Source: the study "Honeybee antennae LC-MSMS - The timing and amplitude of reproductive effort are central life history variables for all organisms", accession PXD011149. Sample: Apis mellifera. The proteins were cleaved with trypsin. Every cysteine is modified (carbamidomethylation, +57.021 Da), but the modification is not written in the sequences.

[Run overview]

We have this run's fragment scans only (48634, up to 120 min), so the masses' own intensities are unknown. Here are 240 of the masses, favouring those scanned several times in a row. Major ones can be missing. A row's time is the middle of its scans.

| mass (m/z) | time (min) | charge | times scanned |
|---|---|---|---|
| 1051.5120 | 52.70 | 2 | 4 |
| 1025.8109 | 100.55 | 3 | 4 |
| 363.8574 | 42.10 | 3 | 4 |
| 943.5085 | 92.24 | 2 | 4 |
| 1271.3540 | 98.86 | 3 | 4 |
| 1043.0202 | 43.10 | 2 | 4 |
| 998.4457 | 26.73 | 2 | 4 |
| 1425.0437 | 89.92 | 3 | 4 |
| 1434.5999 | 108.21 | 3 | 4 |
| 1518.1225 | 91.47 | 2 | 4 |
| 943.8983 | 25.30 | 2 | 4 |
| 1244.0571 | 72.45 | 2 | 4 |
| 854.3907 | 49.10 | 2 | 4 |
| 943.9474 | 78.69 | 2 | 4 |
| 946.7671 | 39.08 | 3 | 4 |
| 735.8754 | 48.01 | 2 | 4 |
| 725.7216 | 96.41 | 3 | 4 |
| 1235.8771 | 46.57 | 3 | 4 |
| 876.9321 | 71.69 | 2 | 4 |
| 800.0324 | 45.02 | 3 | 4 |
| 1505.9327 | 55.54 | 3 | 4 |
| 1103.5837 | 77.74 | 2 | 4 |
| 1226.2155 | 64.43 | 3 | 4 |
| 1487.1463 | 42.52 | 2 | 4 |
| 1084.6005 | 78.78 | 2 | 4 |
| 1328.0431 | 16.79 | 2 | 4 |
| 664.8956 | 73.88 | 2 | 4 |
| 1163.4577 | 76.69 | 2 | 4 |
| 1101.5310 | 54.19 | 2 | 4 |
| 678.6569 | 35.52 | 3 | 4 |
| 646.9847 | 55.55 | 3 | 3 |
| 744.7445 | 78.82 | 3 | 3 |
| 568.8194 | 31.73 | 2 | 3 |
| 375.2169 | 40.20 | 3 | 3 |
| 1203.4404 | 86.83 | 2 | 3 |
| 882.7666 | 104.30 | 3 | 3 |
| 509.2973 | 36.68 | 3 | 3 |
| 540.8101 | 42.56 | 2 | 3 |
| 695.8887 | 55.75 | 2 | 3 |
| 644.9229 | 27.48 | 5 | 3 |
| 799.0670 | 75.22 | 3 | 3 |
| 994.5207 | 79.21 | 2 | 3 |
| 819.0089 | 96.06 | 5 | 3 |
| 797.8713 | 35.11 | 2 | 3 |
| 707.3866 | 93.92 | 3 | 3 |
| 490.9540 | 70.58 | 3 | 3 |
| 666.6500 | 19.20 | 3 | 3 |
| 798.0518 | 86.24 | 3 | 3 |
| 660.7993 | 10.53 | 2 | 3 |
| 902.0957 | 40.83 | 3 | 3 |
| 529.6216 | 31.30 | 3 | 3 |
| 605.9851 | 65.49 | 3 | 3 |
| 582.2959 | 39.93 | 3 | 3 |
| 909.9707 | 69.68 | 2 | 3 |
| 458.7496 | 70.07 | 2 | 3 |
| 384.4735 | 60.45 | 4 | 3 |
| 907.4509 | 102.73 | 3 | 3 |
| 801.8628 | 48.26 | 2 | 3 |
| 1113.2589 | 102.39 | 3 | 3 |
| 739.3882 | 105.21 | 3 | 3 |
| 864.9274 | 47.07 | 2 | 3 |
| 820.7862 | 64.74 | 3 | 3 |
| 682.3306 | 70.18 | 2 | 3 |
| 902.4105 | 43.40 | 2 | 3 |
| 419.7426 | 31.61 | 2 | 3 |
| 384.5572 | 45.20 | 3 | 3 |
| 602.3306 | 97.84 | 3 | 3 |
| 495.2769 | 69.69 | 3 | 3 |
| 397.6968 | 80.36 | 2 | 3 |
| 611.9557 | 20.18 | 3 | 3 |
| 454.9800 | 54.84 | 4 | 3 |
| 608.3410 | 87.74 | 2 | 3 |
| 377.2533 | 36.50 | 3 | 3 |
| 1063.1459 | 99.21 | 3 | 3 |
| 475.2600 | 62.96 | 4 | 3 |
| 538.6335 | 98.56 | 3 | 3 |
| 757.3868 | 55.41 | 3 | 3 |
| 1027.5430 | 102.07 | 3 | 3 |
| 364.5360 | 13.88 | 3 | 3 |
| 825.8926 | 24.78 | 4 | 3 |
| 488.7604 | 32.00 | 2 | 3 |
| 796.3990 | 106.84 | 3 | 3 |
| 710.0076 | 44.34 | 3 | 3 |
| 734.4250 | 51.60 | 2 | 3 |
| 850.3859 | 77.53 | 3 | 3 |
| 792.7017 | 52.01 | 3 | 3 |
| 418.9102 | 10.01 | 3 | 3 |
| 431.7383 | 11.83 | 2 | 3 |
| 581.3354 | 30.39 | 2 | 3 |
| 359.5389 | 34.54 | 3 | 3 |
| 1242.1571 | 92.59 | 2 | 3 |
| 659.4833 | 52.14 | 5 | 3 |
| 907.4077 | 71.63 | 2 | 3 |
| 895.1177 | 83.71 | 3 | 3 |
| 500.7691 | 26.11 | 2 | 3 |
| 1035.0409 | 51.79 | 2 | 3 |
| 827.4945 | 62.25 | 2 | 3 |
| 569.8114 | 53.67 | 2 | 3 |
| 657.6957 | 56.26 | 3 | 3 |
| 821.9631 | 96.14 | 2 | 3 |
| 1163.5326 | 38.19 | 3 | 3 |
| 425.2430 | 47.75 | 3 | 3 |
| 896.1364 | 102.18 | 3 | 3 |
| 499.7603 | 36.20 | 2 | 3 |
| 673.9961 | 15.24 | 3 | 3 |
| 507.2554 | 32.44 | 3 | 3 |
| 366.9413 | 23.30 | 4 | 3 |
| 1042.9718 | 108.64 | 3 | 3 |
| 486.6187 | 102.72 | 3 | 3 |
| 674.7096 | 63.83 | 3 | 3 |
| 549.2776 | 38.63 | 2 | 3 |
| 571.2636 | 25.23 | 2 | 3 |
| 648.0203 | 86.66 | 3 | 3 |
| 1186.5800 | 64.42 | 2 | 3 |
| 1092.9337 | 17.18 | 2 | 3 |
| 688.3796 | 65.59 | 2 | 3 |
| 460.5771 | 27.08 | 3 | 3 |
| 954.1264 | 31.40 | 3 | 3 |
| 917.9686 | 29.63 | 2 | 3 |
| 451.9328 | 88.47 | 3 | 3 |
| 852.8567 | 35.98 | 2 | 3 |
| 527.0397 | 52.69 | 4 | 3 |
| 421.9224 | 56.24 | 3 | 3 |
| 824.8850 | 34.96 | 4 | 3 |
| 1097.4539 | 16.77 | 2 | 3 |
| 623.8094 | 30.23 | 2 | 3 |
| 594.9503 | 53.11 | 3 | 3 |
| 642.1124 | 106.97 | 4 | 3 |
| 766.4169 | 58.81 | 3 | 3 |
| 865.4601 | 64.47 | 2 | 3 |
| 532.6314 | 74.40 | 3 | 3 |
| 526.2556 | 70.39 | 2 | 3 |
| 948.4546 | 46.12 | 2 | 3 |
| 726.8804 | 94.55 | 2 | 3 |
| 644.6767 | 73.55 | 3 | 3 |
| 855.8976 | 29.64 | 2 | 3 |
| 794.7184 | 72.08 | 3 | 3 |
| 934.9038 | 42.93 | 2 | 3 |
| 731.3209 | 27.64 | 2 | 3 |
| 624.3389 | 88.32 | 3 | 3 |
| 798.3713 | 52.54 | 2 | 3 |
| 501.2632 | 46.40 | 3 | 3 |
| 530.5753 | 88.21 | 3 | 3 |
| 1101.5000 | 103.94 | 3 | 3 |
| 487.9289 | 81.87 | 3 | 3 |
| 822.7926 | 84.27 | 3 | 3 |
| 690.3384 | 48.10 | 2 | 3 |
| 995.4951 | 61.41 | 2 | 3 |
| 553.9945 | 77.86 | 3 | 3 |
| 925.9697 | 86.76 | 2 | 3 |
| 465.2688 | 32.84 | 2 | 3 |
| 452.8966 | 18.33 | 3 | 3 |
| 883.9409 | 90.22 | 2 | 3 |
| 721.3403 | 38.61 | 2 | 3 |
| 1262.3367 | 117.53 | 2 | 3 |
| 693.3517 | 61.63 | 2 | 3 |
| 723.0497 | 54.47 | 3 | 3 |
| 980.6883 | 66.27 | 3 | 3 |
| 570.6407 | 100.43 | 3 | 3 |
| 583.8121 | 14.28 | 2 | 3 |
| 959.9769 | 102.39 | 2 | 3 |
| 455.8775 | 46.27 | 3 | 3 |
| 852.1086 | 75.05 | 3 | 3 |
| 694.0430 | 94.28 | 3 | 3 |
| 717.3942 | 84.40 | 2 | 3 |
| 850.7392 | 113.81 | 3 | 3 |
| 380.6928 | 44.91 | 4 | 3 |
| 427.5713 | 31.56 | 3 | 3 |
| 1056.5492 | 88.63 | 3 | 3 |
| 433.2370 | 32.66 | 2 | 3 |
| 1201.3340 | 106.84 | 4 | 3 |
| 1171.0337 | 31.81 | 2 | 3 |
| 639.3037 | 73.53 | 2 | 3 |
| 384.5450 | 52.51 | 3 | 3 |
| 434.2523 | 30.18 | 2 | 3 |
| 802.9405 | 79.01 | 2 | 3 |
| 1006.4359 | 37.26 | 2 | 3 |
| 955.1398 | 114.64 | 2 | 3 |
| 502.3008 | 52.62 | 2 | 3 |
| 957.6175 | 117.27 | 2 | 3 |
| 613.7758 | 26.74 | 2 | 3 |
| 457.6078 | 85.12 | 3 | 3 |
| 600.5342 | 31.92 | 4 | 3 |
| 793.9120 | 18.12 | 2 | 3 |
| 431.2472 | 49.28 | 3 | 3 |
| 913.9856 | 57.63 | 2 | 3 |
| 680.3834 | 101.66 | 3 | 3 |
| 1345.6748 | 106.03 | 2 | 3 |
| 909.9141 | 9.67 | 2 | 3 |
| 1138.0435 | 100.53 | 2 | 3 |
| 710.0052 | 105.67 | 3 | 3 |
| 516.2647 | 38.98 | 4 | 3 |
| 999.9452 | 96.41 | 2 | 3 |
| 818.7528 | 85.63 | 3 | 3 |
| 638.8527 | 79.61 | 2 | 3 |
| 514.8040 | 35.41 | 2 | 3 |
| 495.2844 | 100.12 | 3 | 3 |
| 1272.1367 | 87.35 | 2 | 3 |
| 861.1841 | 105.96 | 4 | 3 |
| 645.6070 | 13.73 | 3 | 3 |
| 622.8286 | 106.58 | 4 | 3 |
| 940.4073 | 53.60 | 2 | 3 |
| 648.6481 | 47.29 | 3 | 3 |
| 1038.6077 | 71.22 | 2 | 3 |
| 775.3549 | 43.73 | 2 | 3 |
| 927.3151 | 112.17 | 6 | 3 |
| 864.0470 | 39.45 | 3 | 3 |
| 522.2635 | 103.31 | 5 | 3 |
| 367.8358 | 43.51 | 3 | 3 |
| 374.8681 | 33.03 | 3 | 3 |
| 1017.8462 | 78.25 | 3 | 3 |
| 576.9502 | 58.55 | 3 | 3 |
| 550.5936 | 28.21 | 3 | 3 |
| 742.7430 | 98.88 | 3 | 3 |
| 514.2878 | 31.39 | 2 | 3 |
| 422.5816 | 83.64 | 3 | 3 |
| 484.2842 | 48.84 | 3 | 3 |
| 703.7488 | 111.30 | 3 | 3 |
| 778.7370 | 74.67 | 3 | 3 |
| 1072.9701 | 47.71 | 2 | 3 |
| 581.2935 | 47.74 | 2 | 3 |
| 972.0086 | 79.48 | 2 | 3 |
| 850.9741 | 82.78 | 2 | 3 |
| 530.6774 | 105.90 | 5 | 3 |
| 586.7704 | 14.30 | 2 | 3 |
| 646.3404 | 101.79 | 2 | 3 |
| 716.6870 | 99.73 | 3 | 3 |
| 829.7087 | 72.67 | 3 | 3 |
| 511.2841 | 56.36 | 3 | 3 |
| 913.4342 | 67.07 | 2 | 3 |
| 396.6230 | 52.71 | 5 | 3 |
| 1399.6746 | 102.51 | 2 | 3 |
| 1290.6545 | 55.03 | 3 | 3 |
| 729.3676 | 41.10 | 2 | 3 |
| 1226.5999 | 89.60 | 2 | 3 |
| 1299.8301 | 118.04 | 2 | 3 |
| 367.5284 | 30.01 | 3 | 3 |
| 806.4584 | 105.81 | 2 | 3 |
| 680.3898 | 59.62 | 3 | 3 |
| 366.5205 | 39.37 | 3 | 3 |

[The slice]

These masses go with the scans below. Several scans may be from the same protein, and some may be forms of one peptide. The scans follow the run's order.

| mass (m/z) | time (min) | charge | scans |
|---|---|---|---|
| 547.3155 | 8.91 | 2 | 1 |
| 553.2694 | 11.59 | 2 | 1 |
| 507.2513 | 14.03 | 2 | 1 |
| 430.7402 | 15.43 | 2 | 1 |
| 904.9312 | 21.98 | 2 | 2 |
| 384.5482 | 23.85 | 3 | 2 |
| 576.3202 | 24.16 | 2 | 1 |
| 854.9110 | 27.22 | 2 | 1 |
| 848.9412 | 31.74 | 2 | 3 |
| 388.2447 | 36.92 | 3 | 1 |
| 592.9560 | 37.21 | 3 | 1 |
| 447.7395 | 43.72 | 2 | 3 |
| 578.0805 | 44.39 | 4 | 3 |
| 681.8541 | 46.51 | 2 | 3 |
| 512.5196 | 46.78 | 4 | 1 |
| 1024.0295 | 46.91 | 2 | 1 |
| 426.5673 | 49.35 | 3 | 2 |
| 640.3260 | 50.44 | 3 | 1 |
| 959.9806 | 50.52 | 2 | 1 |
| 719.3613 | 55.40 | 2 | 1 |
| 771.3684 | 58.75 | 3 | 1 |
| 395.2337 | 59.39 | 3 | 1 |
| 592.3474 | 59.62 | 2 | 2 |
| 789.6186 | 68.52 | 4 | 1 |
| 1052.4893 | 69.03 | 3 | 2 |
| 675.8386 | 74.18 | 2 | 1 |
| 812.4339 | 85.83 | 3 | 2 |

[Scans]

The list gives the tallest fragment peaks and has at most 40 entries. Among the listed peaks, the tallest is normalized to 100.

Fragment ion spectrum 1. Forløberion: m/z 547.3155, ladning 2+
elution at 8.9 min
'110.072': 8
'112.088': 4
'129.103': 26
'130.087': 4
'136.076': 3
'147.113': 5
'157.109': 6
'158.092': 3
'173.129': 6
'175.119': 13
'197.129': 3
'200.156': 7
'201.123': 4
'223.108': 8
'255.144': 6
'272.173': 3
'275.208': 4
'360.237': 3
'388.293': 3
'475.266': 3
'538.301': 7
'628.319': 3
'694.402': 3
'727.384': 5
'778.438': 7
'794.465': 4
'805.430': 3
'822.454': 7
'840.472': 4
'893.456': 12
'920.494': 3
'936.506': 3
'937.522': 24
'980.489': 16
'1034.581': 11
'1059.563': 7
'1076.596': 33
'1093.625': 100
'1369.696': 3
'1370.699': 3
Annotated peaks: [(112.088, "R-NH3 immonium"), (157.109, "y_1-H2O+"), (158.092, "y_1-NH3+"), (175.119, "y_1+"), (255.144, "y_2-NH3+"), (272.173, "y_2+"), (538.301, "internal PLVNN"), (628.319, "y_5+"), (694.402, "b_6+"), (727.384, "y_6+"), (794.465, "a_7+"), (805.430, "b_7-NH3+"), (822.454, "b_7+"), (840.472, "y_7+"), (920.494, "y_8-NH3+"), (937.522, "y_8+"), (1093.625, "precursor+")]
Candidate: RPLVNNQPR
Estimated confidence: very high, 99%
Close rivals: none
From: Cuticular protein 27 precursor (725509, A0A7M6W8L3)

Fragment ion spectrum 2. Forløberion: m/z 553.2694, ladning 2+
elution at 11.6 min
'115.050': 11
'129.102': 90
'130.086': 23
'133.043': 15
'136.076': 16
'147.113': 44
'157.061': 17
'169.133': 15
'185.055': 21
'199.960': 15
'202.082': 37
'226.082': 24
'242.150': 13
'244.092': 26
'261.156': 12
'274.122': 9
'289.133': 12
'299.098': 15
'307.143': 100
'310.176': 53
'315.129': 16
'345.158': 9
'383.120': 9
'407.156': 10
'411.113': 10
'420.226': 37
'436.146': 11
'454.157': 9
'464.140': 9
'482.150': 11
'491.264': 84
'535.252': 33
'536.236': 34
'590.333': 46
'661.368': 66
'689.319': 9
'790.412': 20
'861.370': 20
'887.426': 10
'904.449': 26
Annotated peaks: [(129.102, "y_1-H2O+"), (130.086, "y_1-NH3+"), (133.043, "C(cam) immonium"), (147.113, "y_1+"), (185.055, "b_2-NH3+"), (202.082, "b_2+"), (226.082, "internal NE-H2O"), (242.150, "internal AVA"), (244.092, "internal NE"), (274.122, "internal LC"), (289.133, "y_2-H2O+"), (299.098, "b_3-NH3+"), (307.143, "y_2+"), (315.129, "internal NEA"), (345.158, "internal ALC"), (420.226, "y_3+"), (491.264, "y_4+"), (590.333, "y_5+"), (661.368, "y_6+"), (790.412, "y_7+"), (887.426, "y_8-NH3+"), (904.449, "y_8+")]
Candidate: SNNEAVALCK
Estimated confidence: very high, 99%
Close rivals: none
From: 26S proteasome non-ATPase regulatory subunit 13 (LOC409168, A0A7M7R5V2)

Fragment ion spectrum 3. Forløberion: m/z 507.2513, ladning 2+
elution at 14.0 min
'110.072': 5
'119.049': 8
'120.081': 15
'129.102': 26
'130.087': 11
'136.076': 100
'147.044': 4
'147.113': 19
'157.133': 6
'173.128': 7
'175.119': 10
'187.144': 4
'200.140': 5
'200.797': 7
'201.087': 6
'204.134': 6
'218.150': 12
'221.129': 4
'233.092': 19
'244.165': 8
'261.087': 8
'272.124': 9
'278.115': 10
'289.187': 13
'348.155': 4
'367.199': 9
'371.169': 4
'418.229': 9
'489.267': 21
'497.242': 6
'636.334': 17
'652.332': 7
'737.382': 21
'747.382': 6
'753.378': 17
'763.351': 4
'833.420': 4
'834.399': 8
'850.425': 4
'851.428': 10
Annotated peaks: [(129.102, "y_1-H2O+"), (130.087, "y_1-NH3+"), (136.076, "Y immonium"), (147.113, "y_1+"), (204.134, "y_2+"), (367.199, "y_3+"), (652.332, "y_6+"), (753.378, "y_7+"), (850.425, "y_8+")]
Candidate: YPTGEVYGK
Estimated confidence: very high, 99%
Close rivals: none
From: Cuticular protein 27 precursor (725509, A0A7M6W8L3)
Likely co-fragmented peptide: YNTFAEAAK (2+, m/z 507.75): y_2+ 218.150, b_2+ 278.115, y_3+ 289.187, y_4+ 418.229, y_5+ 489.267, y_6+ 636.334, y_7+ 737.382, y_8+ 851.428

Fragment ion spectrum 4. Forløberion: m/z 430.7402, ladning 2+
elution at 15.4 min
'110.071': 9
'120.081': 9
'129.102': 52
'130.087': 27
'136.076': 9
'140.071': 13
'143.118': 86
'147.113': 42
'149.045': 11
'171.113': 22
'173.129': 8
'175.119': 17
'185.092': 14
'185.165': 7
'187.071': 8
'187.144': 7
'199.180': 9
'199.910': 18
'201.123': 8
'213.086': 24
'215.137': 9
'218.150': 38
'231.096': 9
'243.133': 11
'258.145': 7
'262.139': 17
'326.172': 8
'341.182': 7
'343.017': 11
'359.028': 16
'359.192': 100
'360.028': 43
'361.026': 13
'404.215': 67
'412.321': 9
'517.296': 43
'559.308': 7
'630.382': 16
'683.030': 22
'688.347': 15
Annotated peaks: [(129.102, "y_1-H2O+"), (130.087, "y_1-NH3+"), (147.113, "y_1+"), (201.123, "y_2-NH3+"), (213.086, "b_2-H2O+"), (218.150, "y_2+"), (231.096, "b_2+"), (326.172, "b_3-H2O+"), (404.215, "y_4+"), (517.296, "y_5+"), (630.382, "y_6+")]
Candidate: ETLLGEAK
Estimated confidence: high, 90%
Close rivals: none
From: Rho GDP-dissociation inhibitor 3 (LOC409741, A0A7M7MP93)

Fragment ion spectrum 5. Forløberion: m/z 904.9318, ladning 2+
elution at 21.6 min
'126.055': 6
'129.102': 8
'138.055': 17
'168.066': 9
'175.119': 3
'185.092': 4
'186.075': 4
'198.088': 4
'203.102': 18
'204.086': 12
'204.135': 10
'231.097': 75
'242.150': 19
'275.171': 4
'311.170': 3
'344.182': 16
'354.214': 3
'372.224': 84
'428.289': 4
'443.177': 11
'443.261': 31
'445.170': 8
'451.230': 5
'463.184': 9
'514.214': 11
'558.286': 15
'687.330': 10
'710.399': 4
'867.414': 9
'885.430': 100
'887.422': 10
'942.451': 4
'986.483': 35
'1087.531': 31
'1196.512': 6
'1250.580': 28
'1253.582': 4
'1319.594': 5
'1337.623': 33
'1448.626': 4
Annotated peaks: [(129.102, "y_1-H2O+"), (203.102, "a_2+"), (204.135, "y_2+"), (231.097, "b_2+"), (242.150, "internal IQ"), (275.171, "y_3+"), (344.182, "b_3+"), (354.214, "y_4-H2O+"), (372.224, "y_4+"), (443.177, "internal PTED"), (443.261, "y_5+"), (514.214, "internal PTEDA"), (558.286, "y_6+"), (687.330, "y_7+"), (867.414, "y_9-H2O+"), (885.430, "y_9+"), (986.483, "y_10+"), (1087.531, "y_11+"), (1250.580, "y_12+"), (1337.623, "y_13+")]
Candidate: TEIQSYTTPTEDAPAGK
Estimated confidence: very high, 99%
Close rivals: none
From: Rho GDP-dissociation inhibitor 3 (LOC409741, A0A7M7MP93)

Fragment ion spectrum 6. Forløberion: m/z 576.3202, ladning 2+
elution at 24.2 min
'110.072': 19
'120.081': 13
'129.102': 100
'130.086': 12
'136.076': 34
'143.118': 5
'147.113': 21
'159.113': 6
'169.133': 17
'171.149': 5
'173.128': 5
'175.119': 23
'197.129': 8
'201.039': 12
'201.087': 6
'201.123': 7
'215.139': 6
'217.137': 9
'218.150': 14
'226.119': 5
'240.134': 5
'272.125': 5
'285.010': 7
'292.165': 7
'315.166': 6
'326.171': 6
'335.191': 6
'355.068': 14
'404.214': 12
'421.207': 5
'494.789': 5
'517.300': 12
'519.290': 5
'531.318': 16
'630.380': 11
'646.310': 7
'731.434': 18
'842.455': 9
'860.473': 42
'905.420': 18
Compared with scan 4, the neutral mass is about 291.16 Da heavier. Recurring here: that scan's y_1+, y_2+, y_4+, y_5+ and y_6+.
Annotated peaks: [(129.102, "y_1-H2O+"), (130.086, "y_1-NH3+"), (136.076, "Y immonium"), (147.113, "y_1+"), (201.123, "y_2-NH3+"), (218.150, "y_2+"), (292.165, "b_2+"), (404.214, "y_4+"), (421.207, "b_3+"), (494.789, "y_9++"), (517.300, "y_5+"), (630.380, "y_6+"), (731.434, "y_7+"), (842.455, "y_8-H2O+"), (860.473, "y_8+")]
Candidate: YKETLLGEAK
Estimated confidence: very high, 99%
Close rivals: none
From: Rho GDP-dissociation inhibitor 3 (LOC409741, A0A7M7MP93)

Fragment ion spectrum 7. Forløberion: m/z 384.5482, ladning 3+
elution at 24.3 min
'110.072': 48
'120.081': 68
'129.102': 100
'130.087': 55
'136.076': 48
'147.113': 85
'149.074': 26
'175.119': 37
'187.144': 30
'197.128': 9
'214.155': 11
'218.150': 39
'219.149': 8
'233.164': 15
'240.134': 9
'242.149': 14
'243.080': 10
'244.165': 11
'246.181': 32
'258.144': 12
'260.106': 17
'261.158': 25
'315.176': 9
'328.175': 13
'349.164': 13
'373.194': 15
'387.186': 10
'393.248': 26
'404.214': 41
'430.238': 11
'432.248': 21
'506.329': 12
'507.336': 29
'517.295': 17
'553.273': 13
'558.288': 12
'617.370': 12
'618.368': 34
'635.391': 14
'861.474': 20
Same neutral mass as scan 6, in a different charge state and at about the same time. Shared peaks include scan 6's y_1+, y_2+, y_4+ and y_5+.
Annotated peaks: [(129.102, "y_1-H2O+"), (130.087, "y_1-NH3+"), (136.076, "Y immonium"), (147.113, "y_1+"), (218.150, "y_2+"), (387.186, "y_4-NH3+"), (404.214, "y_4+"), (517.295, "y_5+")]
Candidate: YKETLLGEAK
Estimated confidence: high, 90%
Close rivals: none
From: Rho GDP-dissociation inhibitor 3 (LOC409741, A0A7M7MP93)

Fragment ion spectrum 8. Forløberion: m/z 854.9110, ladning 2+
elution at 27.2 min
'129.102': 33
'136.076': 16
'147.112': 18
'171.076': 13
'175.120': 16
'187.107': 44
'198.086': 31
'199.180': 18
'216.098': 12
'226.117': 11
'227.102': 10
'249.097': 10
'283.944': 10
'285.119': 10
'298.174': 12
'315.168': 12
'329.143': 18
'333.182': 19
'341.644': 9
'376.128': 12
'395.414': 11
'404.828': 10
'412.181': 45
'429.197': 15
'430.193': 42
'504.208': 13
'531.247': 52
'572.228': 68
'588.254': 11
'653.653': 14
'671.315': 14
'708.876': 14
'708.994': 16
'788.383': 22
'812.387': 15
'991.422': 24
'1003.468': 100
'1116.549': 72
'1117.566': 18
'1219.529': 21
Annotated peaks: [(129.102, "y_1-H2O+"), (136.076, "Y immonium"), (147.112, "y_1+"), (187.107, "a_2+"), (198.086, "internal NT-H2O"), (216.098, "internal NT"), (315.168, "y_3-H2O+"), (329.143, "b_3+"), (333.182, "y_3+"), (412.181, "b_4-H2O+"), (430.193, "b_4+"), (788.383, "y_7+"), (1003.468, "y_9+"), (1116.549, "y_10+")]
Candidate: DVNTYLSQNQNVADK
Estimated confidence: very high, 99%
Close rivals: none
From: 26S proteasome non-ATPase regulatory subunit 13 (LOC409168, A0A7M7R5V2)

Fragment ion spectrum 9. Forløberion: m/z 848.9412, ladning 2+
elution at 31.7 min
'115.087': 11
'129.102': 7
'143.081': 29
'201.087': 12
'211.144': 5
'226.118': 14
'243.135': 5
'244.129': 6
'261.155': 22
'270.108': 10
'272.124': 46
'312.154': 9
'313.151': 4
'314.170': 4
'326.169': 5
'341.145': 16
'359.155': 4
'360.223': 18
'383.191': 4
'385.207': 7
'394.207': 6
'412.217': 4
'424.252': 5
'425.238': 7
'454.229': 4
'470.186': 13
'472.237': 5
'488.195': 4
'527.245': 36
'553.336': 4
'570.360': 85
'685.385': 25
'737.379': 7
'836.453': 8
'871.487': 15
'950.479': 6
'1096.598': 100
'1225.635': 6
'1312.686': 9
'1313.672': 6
Annotated peaks: [(115.087, "a_2+"), (129.102, "y_1-H2O+"), (143.081, "b_2+"), (201.087, "internal AE"), (211.144, "internal PI"), (226.118, "internal PQ"), (243.135, "internal EL"), (244.129, "a_3+"), (261.155, "y_2+"), (272.124, "b_3+"), (312.154, "internal VDP"), (313.151, "internal PQS"), (314.170, "internal AEL"), (326.169, "internal DPI"), (360.223, "y_3+"), (385.207, "b_4+"), (412.217, "internal PQSV"), (424.252, "internal PIVN"), (425.238, "internal VDPI"), (454.229, "b_5-H2O+"), (472.237, "b_5+"), (527.245, "internal PQSVD"), (553.336, "y_5-NH3+"), (570.360, "y_5+"), (685.385, "y_6+"), (871.487, "y_8+"), (1096.598, "y_10+"), (1225.635, "y_11+")]
Candidate: AAELSEPQSVDPIVNK
Estimated confidence: very high, 99%
Close rivals: none
From: Inorganic pyrophosphatase (100578006, A0A7M7G919)

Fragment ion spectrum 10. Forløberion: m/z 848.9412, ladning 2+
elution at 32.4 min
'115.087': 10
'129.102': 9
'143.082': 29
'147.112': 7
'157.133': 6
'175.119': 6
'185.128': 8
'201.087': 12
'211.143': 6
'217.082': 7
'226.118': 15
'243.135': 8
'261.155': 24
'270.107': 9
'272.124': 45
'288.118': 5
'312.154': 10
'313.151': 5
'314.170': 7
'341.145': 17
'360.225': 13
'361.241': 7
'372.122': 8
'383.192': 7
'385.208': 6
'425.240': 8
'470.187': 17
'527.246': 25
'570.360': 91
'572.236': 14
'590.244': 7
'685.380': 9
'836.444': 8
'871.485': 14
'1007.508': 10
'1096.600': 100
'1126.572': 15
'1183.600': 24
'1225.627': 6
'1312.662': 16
The same precursor as scan 9. Shared peaks include scan 9's b_4+, y_2+, y_3+, y_5+, y_6+, y_8+, y_10+ and y_11+.
Annotated peaks: [(115.087, "a_2+"), (129.102, "y_1-H2O+"), (143.082, "b_2+"), (147.112, "y_1+"), (201.087, "internal AE"), (211.143, "internal PI"), (217.082, "internal SE"), (226.118, "internal PQ"), (243.135, "internal EL"), (261.155, "y_2+"), (272.124, "b_3+"), (312.154, "internal VDP"), (313.151, "internal PQS"), (314.170, "internal AEL"), (360.225, "y_3+"), (385.208, "b_4+"), (425.240, "internal VDPI"), (527.246, "internal PQSVD"), (570.360, "y_5+"), (685.380, "y_6+"), (871.485, "y_8+"), (1096.600, "y_10+"), (1225.627, "y_11+"), (1312.662, "y_12+")]
Candidate: AAELSEPQSVDPIVNK
Estimated confidence: very high, 99%
Close rivals: none
From: Inorganic pyrophosphatase (100578006, A0A7M7G919)

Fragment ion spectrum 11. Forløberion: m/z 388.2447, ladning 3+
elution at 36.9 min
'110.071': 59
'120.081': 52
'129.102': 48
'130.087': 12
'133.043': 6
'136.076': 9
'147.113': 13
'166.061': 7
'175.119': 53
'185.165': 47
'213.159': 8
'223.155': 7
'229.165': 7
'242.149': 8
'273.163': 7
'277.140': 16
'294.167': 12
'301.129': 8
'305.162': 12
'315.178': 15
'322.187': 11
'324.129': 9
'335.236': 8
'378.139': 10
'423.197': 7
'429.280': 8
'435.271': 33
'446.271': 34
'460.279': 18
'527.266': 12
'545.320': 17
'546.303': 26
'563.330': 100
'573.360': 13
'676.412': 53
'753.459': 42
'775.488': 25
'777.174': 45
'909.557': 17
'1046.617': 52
Annotated peaks: none
Candidate: no confident match

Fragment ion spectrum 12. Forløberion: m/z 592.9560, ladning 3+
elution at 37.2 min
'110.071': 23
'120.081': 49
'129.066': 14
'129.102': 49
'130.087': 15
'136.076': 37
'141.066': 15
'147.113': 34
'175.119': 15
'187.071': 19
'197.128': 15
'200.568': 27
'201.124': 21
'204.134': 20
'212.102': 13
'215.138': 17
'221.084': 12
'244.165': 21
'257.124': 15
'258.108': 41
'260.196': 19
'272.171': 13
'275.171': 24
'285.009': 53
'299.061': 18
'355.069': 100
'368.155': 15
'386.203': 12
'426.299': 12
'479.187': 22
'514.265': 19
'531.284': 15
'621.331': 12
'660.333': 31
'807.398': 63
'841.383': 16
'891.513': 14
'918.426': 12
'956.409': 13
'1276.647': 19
Annotated peaks: [(120.081, "F immonium"), (129.102, "y_1-H2O+"), (130.087, "y_1-NH3+"), (147.113, "y_1+"), (187.071, "b_2+"), (204.134, "y_2+"), (257.124, "internal QGA"), (258.108, "b_3+"), (275.171, "y_3+"), (386.203, "y_4-NH3+"), (514.265, "y_5-NH3+"), (531.284, "y_5+"), (660.333, "y_6+"), (807.398, "y_7+"), (918.426, "y_8-NH3+")]
Candidate: ADALQQGASQFEQQAGK
Estimated confidence: very high, 99%
Close rivals: none
From: Vesicle-associated membrane protein 2 isoform X1 (LOC408465, A0A7M7MTT7)

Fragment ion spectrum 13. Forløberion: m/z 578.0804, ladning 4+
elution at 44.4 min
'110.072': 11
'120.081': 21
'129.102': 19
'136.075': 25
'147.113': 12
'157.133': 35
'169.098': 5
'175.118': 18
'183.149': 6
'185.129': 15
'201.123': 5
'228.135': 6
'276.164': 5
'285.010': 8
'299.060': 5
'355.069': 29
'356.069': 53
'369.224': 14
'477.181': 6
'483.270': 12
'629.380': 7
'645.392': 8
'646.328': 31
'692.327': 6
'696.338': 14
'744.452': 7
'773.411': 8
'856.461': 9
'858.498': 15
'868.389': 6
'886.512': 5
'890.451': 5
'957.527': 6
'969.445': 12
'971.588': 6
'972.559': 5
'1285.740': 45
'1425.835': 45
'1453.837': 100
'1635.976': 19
Annotated peaks: [(136.075, "Y immonium"), (175.118, "y_1+"), (369.224, "y_3+"), (483.270, "y_4+"), (646.328, "y_5+"), (856.461, "y_7+"), (1285.740, "b_11+"), (1425.835, "a_13+"), (1453.837, "b_13+")]
Candidate: RPLVNNQPRPIPAPIYNPPR
Estimated confidence: high, 90%
Close rivals: none
From: Cuticular protein 27 precursor (725509, A0A7M6W8L3)

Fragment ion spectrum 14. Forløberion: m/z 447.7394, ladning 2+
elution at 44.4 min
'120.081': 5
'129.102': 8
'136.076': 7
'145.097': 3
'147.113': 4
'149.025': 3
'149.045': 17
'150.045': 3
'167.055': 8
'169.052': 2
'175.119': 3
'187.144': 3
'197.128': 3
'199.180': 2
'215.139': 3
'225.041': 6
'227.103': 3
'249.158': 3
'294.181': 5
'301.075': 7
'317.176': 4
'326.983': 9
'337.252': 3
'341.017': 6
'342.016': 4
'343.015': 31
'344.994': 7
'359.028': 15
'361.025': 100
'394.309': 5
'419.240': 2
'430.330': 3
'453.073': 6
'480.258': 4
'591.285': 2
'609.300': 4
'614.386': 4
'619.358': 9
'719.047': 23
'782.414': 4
Annotated peaks: [(120.081, "F immonium"), (129.102, "y_1-H2O+"), (145.097, "a_2+"), (147.113, "y_1+"), (294.181, "y_2+"), (480.258, "y_3+"), (591.285, "y_4-H2O+"), (609.300, "y_4+")]
Candidate: ATIEWFK
Estimated confidence: high, 90%
Close rivals: none
From: Inorganic pyrophosphatase (100578006, A0A7M7G919)

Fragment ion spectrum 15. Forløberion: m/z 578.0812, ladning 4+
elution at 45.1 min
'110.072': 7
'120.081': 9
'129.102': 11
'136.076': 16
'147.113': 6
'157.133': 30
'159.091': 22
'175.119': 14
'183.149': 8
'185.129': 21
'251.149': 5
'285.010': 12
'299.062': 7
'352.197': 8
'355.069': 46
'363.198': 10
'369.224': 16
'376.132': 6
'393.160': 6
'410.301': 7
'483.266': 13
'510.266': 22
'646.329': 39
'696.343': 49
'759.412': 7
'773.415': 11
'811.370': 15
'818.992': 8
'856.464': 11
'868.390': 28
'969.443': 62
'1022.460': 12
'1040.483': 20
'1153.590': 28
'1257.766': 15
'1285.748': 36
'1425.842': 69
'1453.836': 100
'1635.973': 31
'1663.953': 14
The same precursor as scan 13. Recurring here: that scan's b_11+, b_13+, y_1+, y_3+, y_4+, y_5+ and y_7+.
Annotated peaks: [(136.076, "Y immonium"), (175.119, "y_1+"), (352.197, "y_3-NH3+"), (369.224, "y_3+"), (483.266, "y_4+"), (646.329, "y_5+"), (759.412, "y_6+"), (856.464, "y_7+"), (1285.748, "b_11+"), (1425.842, "a_13+"), (1453.836, "b_13+")]
Candidate: RPLVNNQPRPIPAPIYNPPR
Estimated confidence: high, 90%
Close rivals: none
From: Cuticular protein 27 precursor (725509, A0A7M6W8L3)

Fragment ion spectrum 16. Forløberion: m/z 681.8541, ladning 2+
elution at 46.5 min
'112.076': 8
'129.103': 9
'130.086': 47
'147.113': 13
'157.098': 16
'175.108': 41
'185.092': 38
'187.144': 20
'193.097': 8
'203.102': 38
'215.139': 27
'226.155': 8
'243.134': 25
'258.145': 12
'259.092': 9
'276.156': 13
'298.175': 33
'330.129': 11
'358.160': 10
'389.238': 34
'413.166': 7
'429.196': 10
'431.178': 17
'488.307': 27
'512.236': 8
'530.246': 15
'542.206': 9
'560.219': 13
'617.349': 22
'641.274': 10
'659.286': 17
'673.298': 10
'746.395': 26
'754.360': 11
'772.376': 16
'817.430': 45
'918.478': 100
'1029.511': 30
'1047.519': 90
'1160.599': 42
Annotated peaks: [(129.103, "y_1-H2O+"), (130.086, "y_1-NH3+"), (147.113, "y_1+"), (175.108, "a_2+"), (185.092, "b_2-H2O+"), (187.144, "internal TI-CO"), (203.102, "b_2+"), (215.139, "internal TI"), (243.134, "internal IE"), (258.145, "y_2-H2O+"), (259.092, "internal EE"), (276.156, "y_2+"), (298.175, "b_3-H2O+"), (330.129, "internal AEE"), (358.160, "internal EEV"), (389.238, "y_3+"), (429.196, "internal AEEV"), (431.178, "internal ETAE"), (488.307, "y_4+"), (617.349, "y_5+"), (746.395, "y_6+"), (817.430, "y_7+"), (918.478, "y_8+"), (1029.511, "y_9-H2O+"), (1047.519, "y_9+"), (1160.599, "y_10+")]
Candidate: TTIETAEEVLEK
Estimated confidence: very high, 99%
Close rivals: none
From: Inorganic pyrophosphatase (100578006, A0A7M7G919)

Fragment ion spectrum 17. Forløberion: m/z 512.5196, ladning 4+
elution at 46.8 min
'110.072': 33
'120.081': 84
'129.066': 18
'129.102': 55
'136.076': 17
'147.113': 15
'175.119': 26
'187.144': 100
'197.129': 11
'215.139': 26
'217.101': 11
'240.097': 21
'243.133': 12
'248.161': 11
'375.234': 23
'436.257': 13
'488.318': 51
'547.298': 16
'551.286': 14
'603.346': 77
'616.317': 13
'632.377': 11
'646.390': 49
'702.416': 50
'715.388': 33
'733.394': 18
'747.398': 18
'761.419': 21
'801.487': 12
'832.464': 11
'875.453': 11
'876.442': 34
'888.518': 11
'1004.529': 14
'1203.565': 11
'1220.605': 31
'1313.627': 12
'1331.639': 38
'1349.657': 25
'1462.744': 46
Annotated peaks: [(129.102, "y_1-H2O+"), (147.113, "y_1+"), (187.144, "a_2+"), (197.129, "b_2-H2O+"), (215.139, "b_2+"), (551.286, "y_9-H2O++"), (632.377, "y_5+"), (747.398, "y_6+"), (876.442, "y_7+"), (1004.529, "y_8+"), (1203.565, "y_10-NH3+"), (1220.605, "y_10+"), (1331.639, "y_11-H2O+"), (1349.657, "y_11+"), (1462.744, "y_12+")]
Candidate: TIEQILETDKEDESLRK
Estimated confidence: very high, 99%
Close rivals: none
From: Rho GDP-dissociation inhibitor 3 (LOC409741, A0A7M7MP93)

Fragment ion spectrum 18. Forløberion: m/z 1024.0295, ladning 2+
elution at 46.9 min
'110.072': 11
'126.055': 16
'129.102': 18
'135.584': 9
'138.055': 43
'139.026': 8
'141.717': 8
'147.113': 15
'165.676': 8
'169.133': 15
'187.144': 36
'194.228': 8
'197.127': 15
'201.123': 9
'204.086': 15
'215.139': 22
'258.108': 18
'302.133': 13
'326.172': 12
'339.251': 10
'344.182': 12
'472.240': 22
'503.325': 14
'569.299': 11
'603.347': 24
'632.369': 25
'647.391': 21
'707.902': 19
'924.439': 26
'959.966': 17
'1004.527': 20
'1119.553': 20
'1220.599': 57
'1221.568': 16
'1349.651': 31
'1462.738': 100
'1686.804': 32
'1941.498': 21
The same neutral mass as scan 17, at another charge and at about the same time. Recurring here: that scan's b_2+, y_1+, y_5+, y_8+, y_10+, y_11+ and y_12+.
Annotated peaks: [(129.102, "y_1-H2O+"), (147.113, "y_1+"), (187.144, "a_2+"), (197.127, "b_2-H2O+"), (201.123, "internal SL"), (215.139, "b_2+"), (258.108, "internal EQ"), (326.172, "b_3-H2O+"), (344.182, "b_3+"), (472.240, "b_4+"), (503.325, "y_4+"), (632.369, "y_5+"), (1004.527, "y_8+"), (1119.553, "y_9+"), (1220.599, "y_10+"), (1349.651, "y_11+"), (1462.738, "y_12+")]
Candidate: TIEQILETDKEDESLRK
Estimated confidence: very high, 99%
Close rivals: none
From: Rho GDP-dissociation inhibitor 3 (LOC409741, A0A7M7MP93)

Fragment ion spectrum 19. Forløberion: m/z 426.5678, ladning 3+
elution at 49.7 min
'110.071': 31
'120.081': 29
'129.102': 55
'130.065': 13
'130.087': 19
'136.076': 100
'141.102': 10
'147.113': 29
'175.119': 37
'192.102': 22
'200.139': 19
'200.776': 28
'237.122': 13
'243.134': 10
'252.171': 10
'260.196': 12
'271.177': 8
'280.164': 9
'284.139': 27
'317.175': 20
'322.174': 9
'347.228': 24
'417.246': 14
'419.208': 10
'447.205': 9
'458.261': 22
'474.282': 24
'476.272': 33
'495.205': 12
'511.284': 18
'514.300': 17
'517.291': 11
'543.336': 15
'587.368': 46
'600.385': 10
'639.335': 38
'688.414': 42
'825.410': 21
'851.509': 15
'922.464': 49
Annotated peaks: [(129.102, "y_1-H2O+"), (130.087, "y_1-NH3+"), (136.076, "Y immonium"), (147.113, "y_1+"), (200.139, "a_2+"), (260.196, "y_2+"), (347.228, "y_3+"), (447.205, "internal PWY"), (458.261, "y_4-H2O+"), (476.272, "y_4+"), (639.335, "y_5+"), (825.410, "y_6+"), (922.464, "y_7+")]
Candidate: NIKPWYESLK
Estimated confidence: very high, 99%
Close rivals: none
From: Translocator protein (413997, A0A7M7TFP6)

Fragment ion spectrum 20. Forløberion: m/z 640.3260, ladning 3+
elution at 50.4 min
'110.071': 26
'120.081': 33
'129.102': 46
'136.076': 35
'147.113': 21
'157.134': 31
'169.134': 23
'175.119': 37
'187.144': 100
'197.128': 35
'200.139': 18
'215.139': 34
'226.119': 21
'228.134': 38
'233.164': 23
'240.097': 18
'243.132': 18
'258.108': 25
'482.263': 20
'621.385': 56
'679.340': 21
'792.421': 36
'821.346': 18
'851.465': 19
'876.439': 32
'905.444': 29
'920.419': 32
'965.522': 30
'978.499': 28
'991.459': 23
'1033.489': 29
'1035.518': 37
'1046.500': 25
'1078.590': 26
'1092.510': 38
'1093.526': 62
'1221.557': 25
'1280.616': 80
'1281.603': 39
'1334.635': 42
Relative to scan 18, the neutral mass is about 128.09 Da lighter. Shared peaks include scan 18's b_2+. Shifted by that mass: that scan's y_8+ to 876.439 (y_7+ here), y_9+ to 991.459 (y_8+ here), y_10+ to 1092.510 (y_9+ here), y_11+ to 1221.557 (y_10+ here), y_12+ to 1334.635 (y_11+ here).
Annotated peaks: [(175.119, "y_1+"), (187.144, "a_2+"), (197.128, "b_2-H2O+"), (215.139, "b_2+"), (876.439, "y_7+"), (991.459, "y_8+"), (1092.510, "y_9+"), (1221.557, "y_10+"), (1334.635, "y_11+")]
Candidate: TIEQILETDKEDESLR
Estimated confidence: high, 90%
Close rivals: none
From: Rho GDP-dissociation inhibitor 3 (LOC409741, A0A7M7MP93)

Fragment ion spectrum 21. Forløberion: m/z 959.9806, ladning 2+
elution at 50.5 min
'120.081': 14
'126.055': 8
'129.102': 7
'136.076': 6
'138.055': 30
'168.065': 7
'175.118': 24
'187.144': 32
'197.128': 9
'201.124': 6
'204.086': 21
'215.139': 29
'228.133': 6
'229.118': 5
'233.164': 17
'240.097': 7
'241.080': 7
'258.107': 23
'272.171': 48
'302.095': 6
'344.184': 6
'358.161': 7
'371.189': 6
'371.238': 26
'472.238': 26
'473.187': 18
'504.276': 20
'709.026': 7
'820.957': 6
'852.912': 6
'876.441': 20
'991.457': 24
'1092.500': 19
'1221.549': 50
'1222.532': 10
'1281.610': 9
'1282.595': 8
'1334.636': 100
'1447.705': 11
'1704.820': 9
The same neutral mass as scan 20, in a different charge state and at about the same time. Shared peaks include scan 20's b_2+, y_1+, y_7+, y_8+, y_9+, y_10+ and y_11+.
Annotated peaks: [(175.118, "y_1+"), (187.144, "a_2+"), (197.128, "b_2-H2O+"), (201.124, "internal SL"), (215.139, "b_2+"), (240.097, "internal EQ-H2O"), (258.107, "internal EQ"), (344.184, "b_3+"), (371.189, "internal IEQ"), (472.238, "b_4+"), (504.276, "y_4+"), (852.912, "y_14++"), (876.441, "y_7+"), (991.457, "y_8+"), (1092.500, "y_9+"), (1221.549, "y_10+"), (1334.636, "y_11+"), (1447.705, "y_12+"), (1704.820, "y_14+")]
Candidate: TIEQILETDKEDESLR
Estimated confidence: very high, 99%
Close rivals: none
From: Rho GDP-dissociation inhibitor 3 (LOC409741, A0A7M7MP93)

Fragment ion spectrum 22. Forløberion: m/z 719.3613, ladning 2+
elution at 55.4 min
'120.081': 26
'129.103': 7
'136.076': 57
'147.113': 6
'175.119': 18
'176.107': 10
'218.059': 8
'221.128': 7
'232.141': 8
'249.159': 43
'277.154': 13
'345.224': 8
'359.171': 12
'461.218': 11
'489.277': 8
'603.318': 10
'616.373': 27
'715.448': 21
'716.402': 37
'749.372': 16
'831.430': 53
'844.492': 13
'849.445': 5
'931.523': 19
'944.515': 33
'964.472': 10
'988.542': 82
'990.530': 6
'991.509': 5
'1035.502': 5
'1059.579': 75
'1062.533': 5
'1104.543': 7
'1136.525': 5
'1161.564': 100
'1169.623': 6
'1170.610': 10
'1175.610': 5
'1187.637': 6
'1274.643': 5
Annotated peaks: [(136.076, "Y immonium"), (175.119, "y_1+"), (218.059, "internal GC"), (249.159, "a_2+"), (277.154, "b_2+"), (489.277, "y_4+"), (603.318, "y_5+"), (716.402, "y_6+"), (831.430, "y_7+"), (944.515, "y_8+"), (1104.543, "y_9+"), (1161.564, "y_10+"), (1274.643, "y_11+")]
Candidate: YLGCIDLNSLNR
Estimated confidence: very high, 99%
Close rivals: none
From: 26S proteasome non-ATPase regulatory subunit 13 (LOC409168, A0A7M7R5V2)
Likely co-fragmented peptide: TSDTADDFIEGLR (2+, m/z 720.34): y_3+ 345.224, y_7+ 849.445, y_8+ 964.472, y_9+ 1035.502

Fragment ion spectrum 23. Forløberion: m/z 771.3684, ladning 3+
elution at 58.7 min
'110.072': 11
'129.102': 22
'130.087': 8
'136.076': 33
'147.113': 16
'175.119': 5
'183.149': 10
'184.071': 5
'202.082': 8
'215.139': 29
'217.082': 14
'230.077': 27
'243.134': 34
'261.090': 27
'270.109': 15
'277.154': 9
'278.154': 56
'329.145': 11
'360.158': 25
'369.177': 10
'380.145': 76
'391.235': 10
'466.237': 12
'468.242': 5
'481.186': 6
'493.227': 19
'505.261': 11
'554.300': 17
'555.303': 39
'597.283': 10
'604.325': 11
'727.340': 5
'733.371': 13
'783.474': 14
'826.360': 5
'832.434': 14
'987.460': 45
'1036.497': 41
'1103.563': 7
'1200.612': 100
Annotated peaks: [(110.072, "H immonium"), (129.102, "y_1-H2O+"), (130.087, "y_1-NH3+"), (136.076, "Y immonium"), (147.113, "y_1+"), (202.082, "a_2+"), (230.077, "b_2+"), (329.145, "b_3+"), (826.360, "y_7+"), (1036.497, "y_9+")]
Candidate: NDVGPISPMHDIPLYADESNK
Estimated confidence: high, 90%
Close rivals: none
From: Inorganic pyrophosphatase (100578006, A0A7M7G919)
Likely co-fragmented peptide: EIVPGDVVEVSVGDK (2+, m/z 771.41): b_2+ 243.134, y_5+ 505.261, y_7+ 733.371, y_11+ 1103.563, y_12+ 1200.612

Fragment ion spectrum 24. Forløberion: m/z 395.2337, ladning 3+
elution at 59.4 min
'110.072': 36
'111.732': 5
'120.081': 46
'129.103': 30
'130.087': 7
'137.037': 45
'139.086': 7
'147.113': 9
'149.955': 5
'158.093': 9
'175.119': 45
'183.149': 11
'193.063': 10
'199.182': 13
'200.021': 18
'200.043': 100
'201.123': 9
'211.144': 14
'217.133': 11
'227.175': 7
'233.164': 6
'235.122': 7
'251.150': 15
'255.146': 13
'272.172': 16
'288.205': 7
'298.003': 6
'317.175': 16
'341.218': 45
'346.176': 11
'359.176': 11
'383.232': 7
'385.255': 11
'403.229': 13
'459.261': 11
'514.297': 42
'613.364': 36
Annotated peaks: [(158.093, "y_1-NH3+"), (175.119, "y_1+"), (199.182, "a_2+"), (227.175, "b_2+"), (255.146, "y_2-NH3+"), (272.172, "y_2+"), (341.218, "b_3+"), (359.176, "internal LNM"), (385.255, "y_3+"), (514.297, "y_4+"), (613.364, "y_5+")]
Candidate: ILNMVVEIPR
Estimated confidence: very high, 99%
Close rivals: none
From: Inorganic pyrophosphatase (100578006, A0A7M7G919)

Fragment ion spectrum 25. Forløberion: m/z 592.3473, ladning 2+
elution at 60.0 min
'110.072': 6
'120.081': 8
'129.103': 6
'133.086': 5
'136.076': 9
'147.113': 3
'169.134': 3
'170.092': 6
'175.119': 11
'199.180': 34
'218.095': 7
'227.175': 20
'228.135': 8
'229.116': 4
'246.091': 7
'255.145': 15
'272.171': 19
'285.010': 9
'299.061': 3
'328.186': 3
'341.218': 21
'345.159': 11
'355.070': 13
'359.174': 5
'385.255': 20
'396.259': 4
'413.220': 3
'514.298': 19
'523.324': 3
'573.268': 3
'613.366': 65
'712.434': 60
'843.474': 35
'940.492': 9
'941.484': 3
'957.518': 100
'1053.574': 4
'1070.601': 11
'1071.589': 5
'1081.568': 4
The same neutral mass as scan 24, at another charge. Recurring here: scan 24's b_2+, b_3+, y_1+, y_2+, y_3+, y_4+ and y_5+.
Annotated peaks: [(175.119, "y_1+"), (199.180, "a_2+"), (218.095, "internal NM-CO"), (227.175, "b_2+"), (228.135, "internal LN"), (229.116, "internal VE"), (246.091, "internal NM"), (255.145, "y_2-NH3+"), (272.171, "y_2+"), (328.186, "internal VVE"), (341.218, "b_3+"), (345.159, "internal NMV"), (359.174, "internal LNM"), (385.255, "y_3+"), (514.298, "y_4+"), (613.366, "y_5+"), (712.434, "y_6+"), (843.474, "y_7+"), (940.492, "y_8-NH3+"), (957.518, "y_8+"), (1053.574, "y_9-NH3+"), (1070.601, "y_9+")]
Candidate: ILNMVVEIPR
Estimated confidence: very high, 99%
Close rivals: none
From: Inorganic pyrophosphatase (100578006, A0A7M7G919)

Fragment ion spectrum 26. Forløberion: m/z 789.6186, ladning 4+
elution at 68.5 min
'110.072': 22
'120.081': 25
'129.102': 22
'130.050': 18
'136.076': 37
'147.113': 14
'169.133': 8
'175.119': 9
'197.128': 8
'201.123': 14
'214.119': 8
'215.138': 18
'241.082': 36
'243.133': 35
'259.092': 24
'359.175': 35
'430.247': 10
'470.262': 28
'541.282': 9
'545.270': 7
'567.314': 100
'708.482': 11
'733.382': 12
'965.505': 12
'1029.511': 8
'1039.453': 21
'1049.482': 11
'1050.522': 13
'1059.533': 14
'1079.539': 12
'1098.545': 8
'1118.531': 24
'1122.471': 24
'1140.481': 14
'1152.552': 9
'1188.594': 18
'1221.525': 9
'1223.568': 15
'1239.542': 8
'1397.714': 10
Annotated peaks: [(110.072, "H immonium"), (129.102, "y_1-H2O+"), (130.050, "b_1+"), (136.076, "Y immonium"), (147.113, "y_1+"), (215.138, "internal EL-CO"), (241.082, "b_2-H2O+"), (243.133, "internal EL"), (259.092, "b_2+"), (470.262, "y_4+"), (567.314, "y_5+"), (1059.533, "y_9+"), (1122.471, "b_10-H2O+"), (1140.481, "b_10+"), (1188.594, "y_10+"), (1221.525, "b_11-H2O+"), (1239.542, "b_11+")]
Candidate: [Acetyl]-SELNTDHVDSVEEELEVESNYKPPPEK
Estimated confidence: high, 90%
Close rivals: none
From: Rho GDP-dissociation inhibitor 3 (LOC409741, A0A7M7MP93)

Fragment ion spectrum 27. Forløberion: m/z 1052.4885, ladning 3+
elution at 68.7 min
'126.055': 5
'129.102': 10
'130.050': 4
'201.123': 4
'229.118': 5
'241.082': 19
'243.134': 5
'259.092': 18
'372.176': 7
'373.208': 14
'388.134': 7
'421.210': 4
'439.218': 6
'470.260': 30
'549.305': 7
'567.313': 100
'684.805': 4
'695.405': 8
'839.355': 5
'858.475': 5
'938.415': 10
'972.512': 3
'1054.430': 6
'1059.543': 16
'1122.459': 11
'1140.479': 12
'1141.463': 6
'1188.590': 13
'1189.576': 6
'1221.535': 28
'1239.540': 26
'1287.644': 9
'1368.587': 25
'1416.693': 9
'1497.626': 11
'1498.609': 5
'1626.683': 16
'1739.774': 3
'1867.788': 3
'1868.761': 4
Same neutral mass as scan 26, in a different charge state and at about the same time. Recurring here: scan 26's b_1+, b_2+, b_10+, b_11+, y_4+, y_5+, y_9+ and y_10+.
Annotated peaks: [(129.102, "y_1-H2O+"), (130.050, "b_1+"), (201.123, "internal VE-CO"), (229.118, "internal VE"), (241.082, "b_2-H2O+"), (243.134, "internal EL"), (259.092, "b_2+"), (372.176, "b_3+"), (373.208, "y_3+"), (388.134, "internal EEE"), (421.210, "internal PPPE"), (470.260, "y_4+"), (549.305, "y_5-H2O+"), (567.313, "y_5+"), (684.805, "b_12++"), (695.405, "y_6+"), (839.355, "b_7+"), (858.475, "y_7+"), (938.415, "b_8+"), (972.512, "y_8+"), (1059.543, "y_9+"), (1122.459, "b_10-H2O+"), (1140.479, "b_10+"), (1188.590, "y_10+"), (1221.535, "b_11-H2O+"), (1239.540, "b_11+"), (1287.644, "y_11+"), (1368.587, "b_12+"), (1416.693, "y_12+"), (1497.626, "b_13+"), (1626.683, "b_14+"), (1739.774, "b_15+")]
Candidate: [Acetyl]-SELNTDHVDSVEEELEVESNYKPPPEK
Estimated confidence: very high, 99%
Close rivals: none
From: Rho GDP-dissociation inhibitor 3 (LOC409741, A0A7M7MP93)

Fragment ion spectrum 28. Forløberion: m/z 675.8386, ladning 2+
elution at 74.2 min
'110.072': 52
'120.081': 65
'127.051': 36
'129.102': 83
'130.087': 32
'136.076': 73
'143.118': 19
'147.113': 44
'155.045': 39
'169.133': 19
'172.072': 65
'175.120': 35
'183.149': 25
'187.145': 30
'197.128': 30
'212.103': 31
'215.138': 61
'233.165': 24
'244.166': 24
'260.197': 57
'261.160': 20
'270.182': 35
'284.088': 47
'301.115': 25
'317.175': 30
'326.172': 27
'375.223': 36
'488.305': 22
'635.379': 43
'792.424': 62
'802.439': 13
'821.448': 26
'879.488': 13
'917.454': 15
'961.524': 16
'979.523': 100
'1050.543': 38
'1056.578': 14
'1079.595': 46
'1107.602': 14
Annotated peaks: [(120.081, "F immonium"), (129.102, "y_1-H2O+"), (130.087, "y_1-NH3+"), (147.113, "y_1+"), (155.045, "b_2-NH3+"), (172.072, "b_2+"), (233.165, "internal FL-CO"), (260.197, "y_2+"), (261.160, "internal FL"), (284.088, "b_3-NH3+"), (301.115, "b_3+"), (375.223, "y_3+"), (488.305, "y_4+"), (635.379, "y_5+"), (821.448, "y_6+"), (961.524, "y_8-H2O+"), (979.523, "y_8+"), (1050.543, "y_9+")]
Candidate: GNEAGTWFLDLK
Estimated confidence: very high, 99%
Close rivals: none
From: Hydroxysteroid dehydrogenase-like protein 2 (552717, A0A7M7RBB3)

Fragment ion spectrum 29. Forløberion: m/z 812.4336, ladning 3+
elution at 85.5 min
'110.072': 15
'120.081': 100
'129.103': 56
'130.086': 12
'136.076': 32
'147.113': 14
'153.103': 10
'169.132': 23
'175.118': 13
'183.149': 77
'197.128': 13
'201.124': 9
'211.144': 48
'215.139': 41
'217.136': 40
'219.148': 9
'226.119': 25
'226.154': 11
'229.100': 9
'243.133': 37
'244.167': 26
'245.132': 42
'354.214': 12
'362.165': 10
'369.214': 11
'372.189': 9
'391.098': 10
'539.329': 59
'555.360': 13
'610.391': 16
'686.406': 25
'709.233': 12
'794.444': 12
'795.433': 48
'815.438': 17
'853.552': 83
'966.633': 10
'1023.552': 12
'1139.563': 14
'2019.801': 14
Annotated peaks: [(120.081, "F immonium"), (129.103, "y_1-H2O+"), (130.086, "y_1-NH3+"), (136.076, "Y immonium"), (147.113, "y_1+"), (183.149, "internal LP-CO"), (211.144, "internal LP"), (215.139, "a_2+"), (226.119, "internal PQ"), (226.154, "y_2-H2O+"), (243.133, "b_2+"), (244.167, "y_2+"), (369.214, "internal LPGT"), (372.189, "b_3-H2O+"), (610.391, "internal PGTIIK"), (795.433, "y_14-NH3++"), (853.552, "y_8+"), (966.633, "y_9+"), (1023.552, "y_18++")]
Candidate: ELFVDPQTNDFYLPGTIIKPK
Estimated confidence: high, 90%
Close rivals: none
From: Glutathione hydrolase 1 proenzyme isoform X1 (726158, A0A7M7IKA8)

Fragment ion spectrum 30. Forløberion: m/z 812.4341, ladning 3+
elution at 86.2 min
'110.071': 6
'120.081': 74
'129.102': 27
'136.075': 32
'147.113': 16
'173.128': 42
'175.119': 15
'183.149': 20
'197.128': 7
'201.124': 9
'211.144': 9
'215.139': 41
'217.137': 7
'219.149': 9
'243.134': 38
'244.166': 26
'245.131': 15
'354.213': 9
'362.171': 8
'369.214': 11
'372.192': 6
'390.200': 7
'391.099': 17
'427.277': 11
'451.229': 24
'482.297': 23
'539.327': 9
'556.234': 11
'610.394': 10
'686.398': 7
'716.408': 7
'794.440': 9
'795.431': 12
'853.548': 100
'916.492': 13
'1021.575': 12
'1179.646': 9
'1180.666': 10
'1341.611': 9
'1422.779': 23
The same precursor as scan 29. The peaks in common include scan 29's b_2+, y_1+, y_2+ and y_8+.
Annotated peaks: [(120.081, "F immonium"), (129.102, "y_1-H2O+"), (136.075, "Y immonium"), (147.113, "y_1+"), (183.149, "internal LP-CO"), (211.144, "internal LP"), (215.139, "a_2+"), (243.134, "b_2+"), (244.166, "y_2+"), (362.171, "internal FVD"), (369.214, "internal LPGT"), (372.192, "b_3-H2O+"), (390.200, "b_3+"), (427.277, "y_8++"), (482.297, "internal PGTII"), (556.234, "internal PQTND"), (610.394, "internal PGTIIK"), (795.431, "y_14-NH3++"), (853.548, "y_8+"), (916.492, "y_16++")]
Candidate: ELFVDPQTNDFYLPGTIIKPK
Estimated confidence: high, 90%
Close rivals: none
From: Glutathione hydrolase 1 proenzyme isoform X1 (726158, A0A7M7IKA8)

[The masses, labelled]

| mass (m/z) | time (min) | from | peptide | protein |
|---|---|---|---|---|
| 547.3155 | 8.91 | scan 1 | RPLVNNQPR | Cuticular protein 27 precursor (A0A7M6W8L3) |
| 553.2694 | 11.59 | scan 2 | SNNEAVALCK | 26S proteasome non-ATPase regulatory subunit 13 (A0A7M7R5V2) |
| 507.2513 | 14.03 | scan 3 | YPTGEVYGK | Cuticular protein 27 precursor (A0A7M6W8L3) |
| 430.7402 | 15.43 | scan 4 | ETLLGEAK | Rho GDP-dissociation inhibitor 3 (A0A7M7MP93) |
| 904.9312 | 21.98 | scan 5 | TEIQSYTTPTEDAPAGK | Rho GDP-dissociation inhibitor 3 (A0A7M7MP93) |
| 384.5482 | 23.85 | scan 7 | YKETLLGEAK | Rho GDP-dissociation inhibitor 3 (A0A7M7MP93) |
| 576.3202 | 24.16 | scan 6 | YKETLLGEAK | Rho GDP-dissociation inhibitor 3 (A0A7M7MP93) |
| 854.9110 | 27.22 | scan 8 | DVNTYLSQNQNVADK | 26S proteasome non-ATPase regulatory subunit 13 (A0A7M7R5V2) |
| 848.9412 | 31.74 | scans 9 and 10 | AAELSEPQSVDPIVNK | Inorganic pyrophosphatase (A0A7M7G919) |
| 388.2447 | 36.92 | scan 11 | not assigned | - |
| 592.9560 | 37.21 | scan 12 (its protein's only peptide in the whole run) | ADALQQGASQFEQQAGK | Vesicle-associated membrane protein 2 isoform X1 (A0A7M7MTT7) (rests on one peptide) |
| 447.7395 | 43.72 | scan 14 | ATIEWFK | Inorganic pyrophosphatase (A0A7M7G919) |
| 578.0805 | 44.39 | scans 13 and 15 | RPLVNNQPRPIPAPIYNPPR | Cuticular protein 27 precursor (A0A7M6W8L3) |
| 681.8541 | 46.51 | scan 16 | TTIETAEEVLEK | Inorganic pyrophosphatase (A0A7M7G919) |
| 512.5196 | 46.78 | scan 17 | TIEQILETDKEDESLRK | Rho GDP-dissociation inhibitor 3 (A0A7M7MP93) |
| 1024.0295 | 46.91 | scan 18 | TIEQILETDKEDESLRK | Rho GDP-dissociation inhibitor 3 (A0A7M7MP93) |
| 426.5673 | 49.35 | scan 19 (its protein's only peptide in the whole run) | NIKPWYESLK | Translocator protein (A0A7M7TFP6) (rests on one peptide) |
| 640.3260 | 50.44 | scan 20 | TIEQILETDKEDESLR | Rho GDP-dissociation inhibitor 3 (A0A7M7MP93) |
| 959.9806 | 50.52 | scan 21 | TIEQILETDKEDESLR | Rho GDP-dissociation inhibitor 3 (A0A7M7MP93) |
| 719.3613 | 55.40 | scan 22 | YLGCIDLNSLNR | 26S proteasome non-ATPase regulatory subunit 13 (A0A7M7R5V2) |
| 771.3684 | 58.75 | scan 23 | NDVGPISPMHDIPLYADESNK | Inorganic pyrophosphatase (A0A7M7G919) |
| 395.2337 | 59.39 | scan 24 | ILNMVVEIPR | Inorganic pyrophosphatase (A0A7M7G919) |
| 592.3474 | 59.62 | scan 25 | ILNMVVEIPR | Inorganic pyrophosphatase (A0A7M7G919) |
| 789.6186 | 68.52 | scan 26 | [Acetyl]-SELNTDHVDSVEEELEVESNYKPPPEK | Rho GDP-dissociation inhibitor 3 (A0A7M7MP93) |
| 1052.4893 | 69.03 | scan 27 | [Acetyl]-SELNTDHVDSVEEELEVESNYKPPPEK | Rho GDP-dissociation inhibitor 3 (A0A7M7MP93) |
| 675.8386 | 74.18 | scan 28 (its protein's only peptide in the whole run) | GNEAGTWFLDLK | Hydroxysteroid dehydrogenase-like protein 2 (A0A7M7RBB3) (rests on one peptide) |
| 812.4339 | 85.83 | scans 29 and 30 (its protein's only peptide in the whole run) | ELFVDPQTNDFYLPGTIIKPK | Glutathione hydrolase 1 proenzyme isoform X1 (A0A7M7IKA8) (rests on one peptide) |

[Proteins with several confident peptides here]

- Scans 1, 3, 13 and 15: 3 peptides of Cuticular protein 27 precursor (725509, A0A7M6W8L3). These scans cover residues 58-66 and 142-161 of its 231 residues.
- Scans 2, 8 and 22: 3 peptides of 26S proteasome non-ATPase regulatory subunit 13 (LOC409168, A0A7M7R5V2). These scans cover residues 9-23, 113-122 and 187-198 of its 385 residues.
- Scans 4, 5, 6, 7, 17, 18, 20, 21, 26 and 27: 6 peptides of Rho GDP-dissociation inhibitor 3 (LOC409741, A0A7M7MP93). These scans cover residues 833-886 and 982-998 of its 1033 residues.
- Scans 9, 10, 14, 16, 23, 24 and 25: 5 peptides of Inorganic pyrophosphatase (100578006, A0A7M7G919). These scans cover residues 66-96, 229-235 and 298-325 of its 332 residues.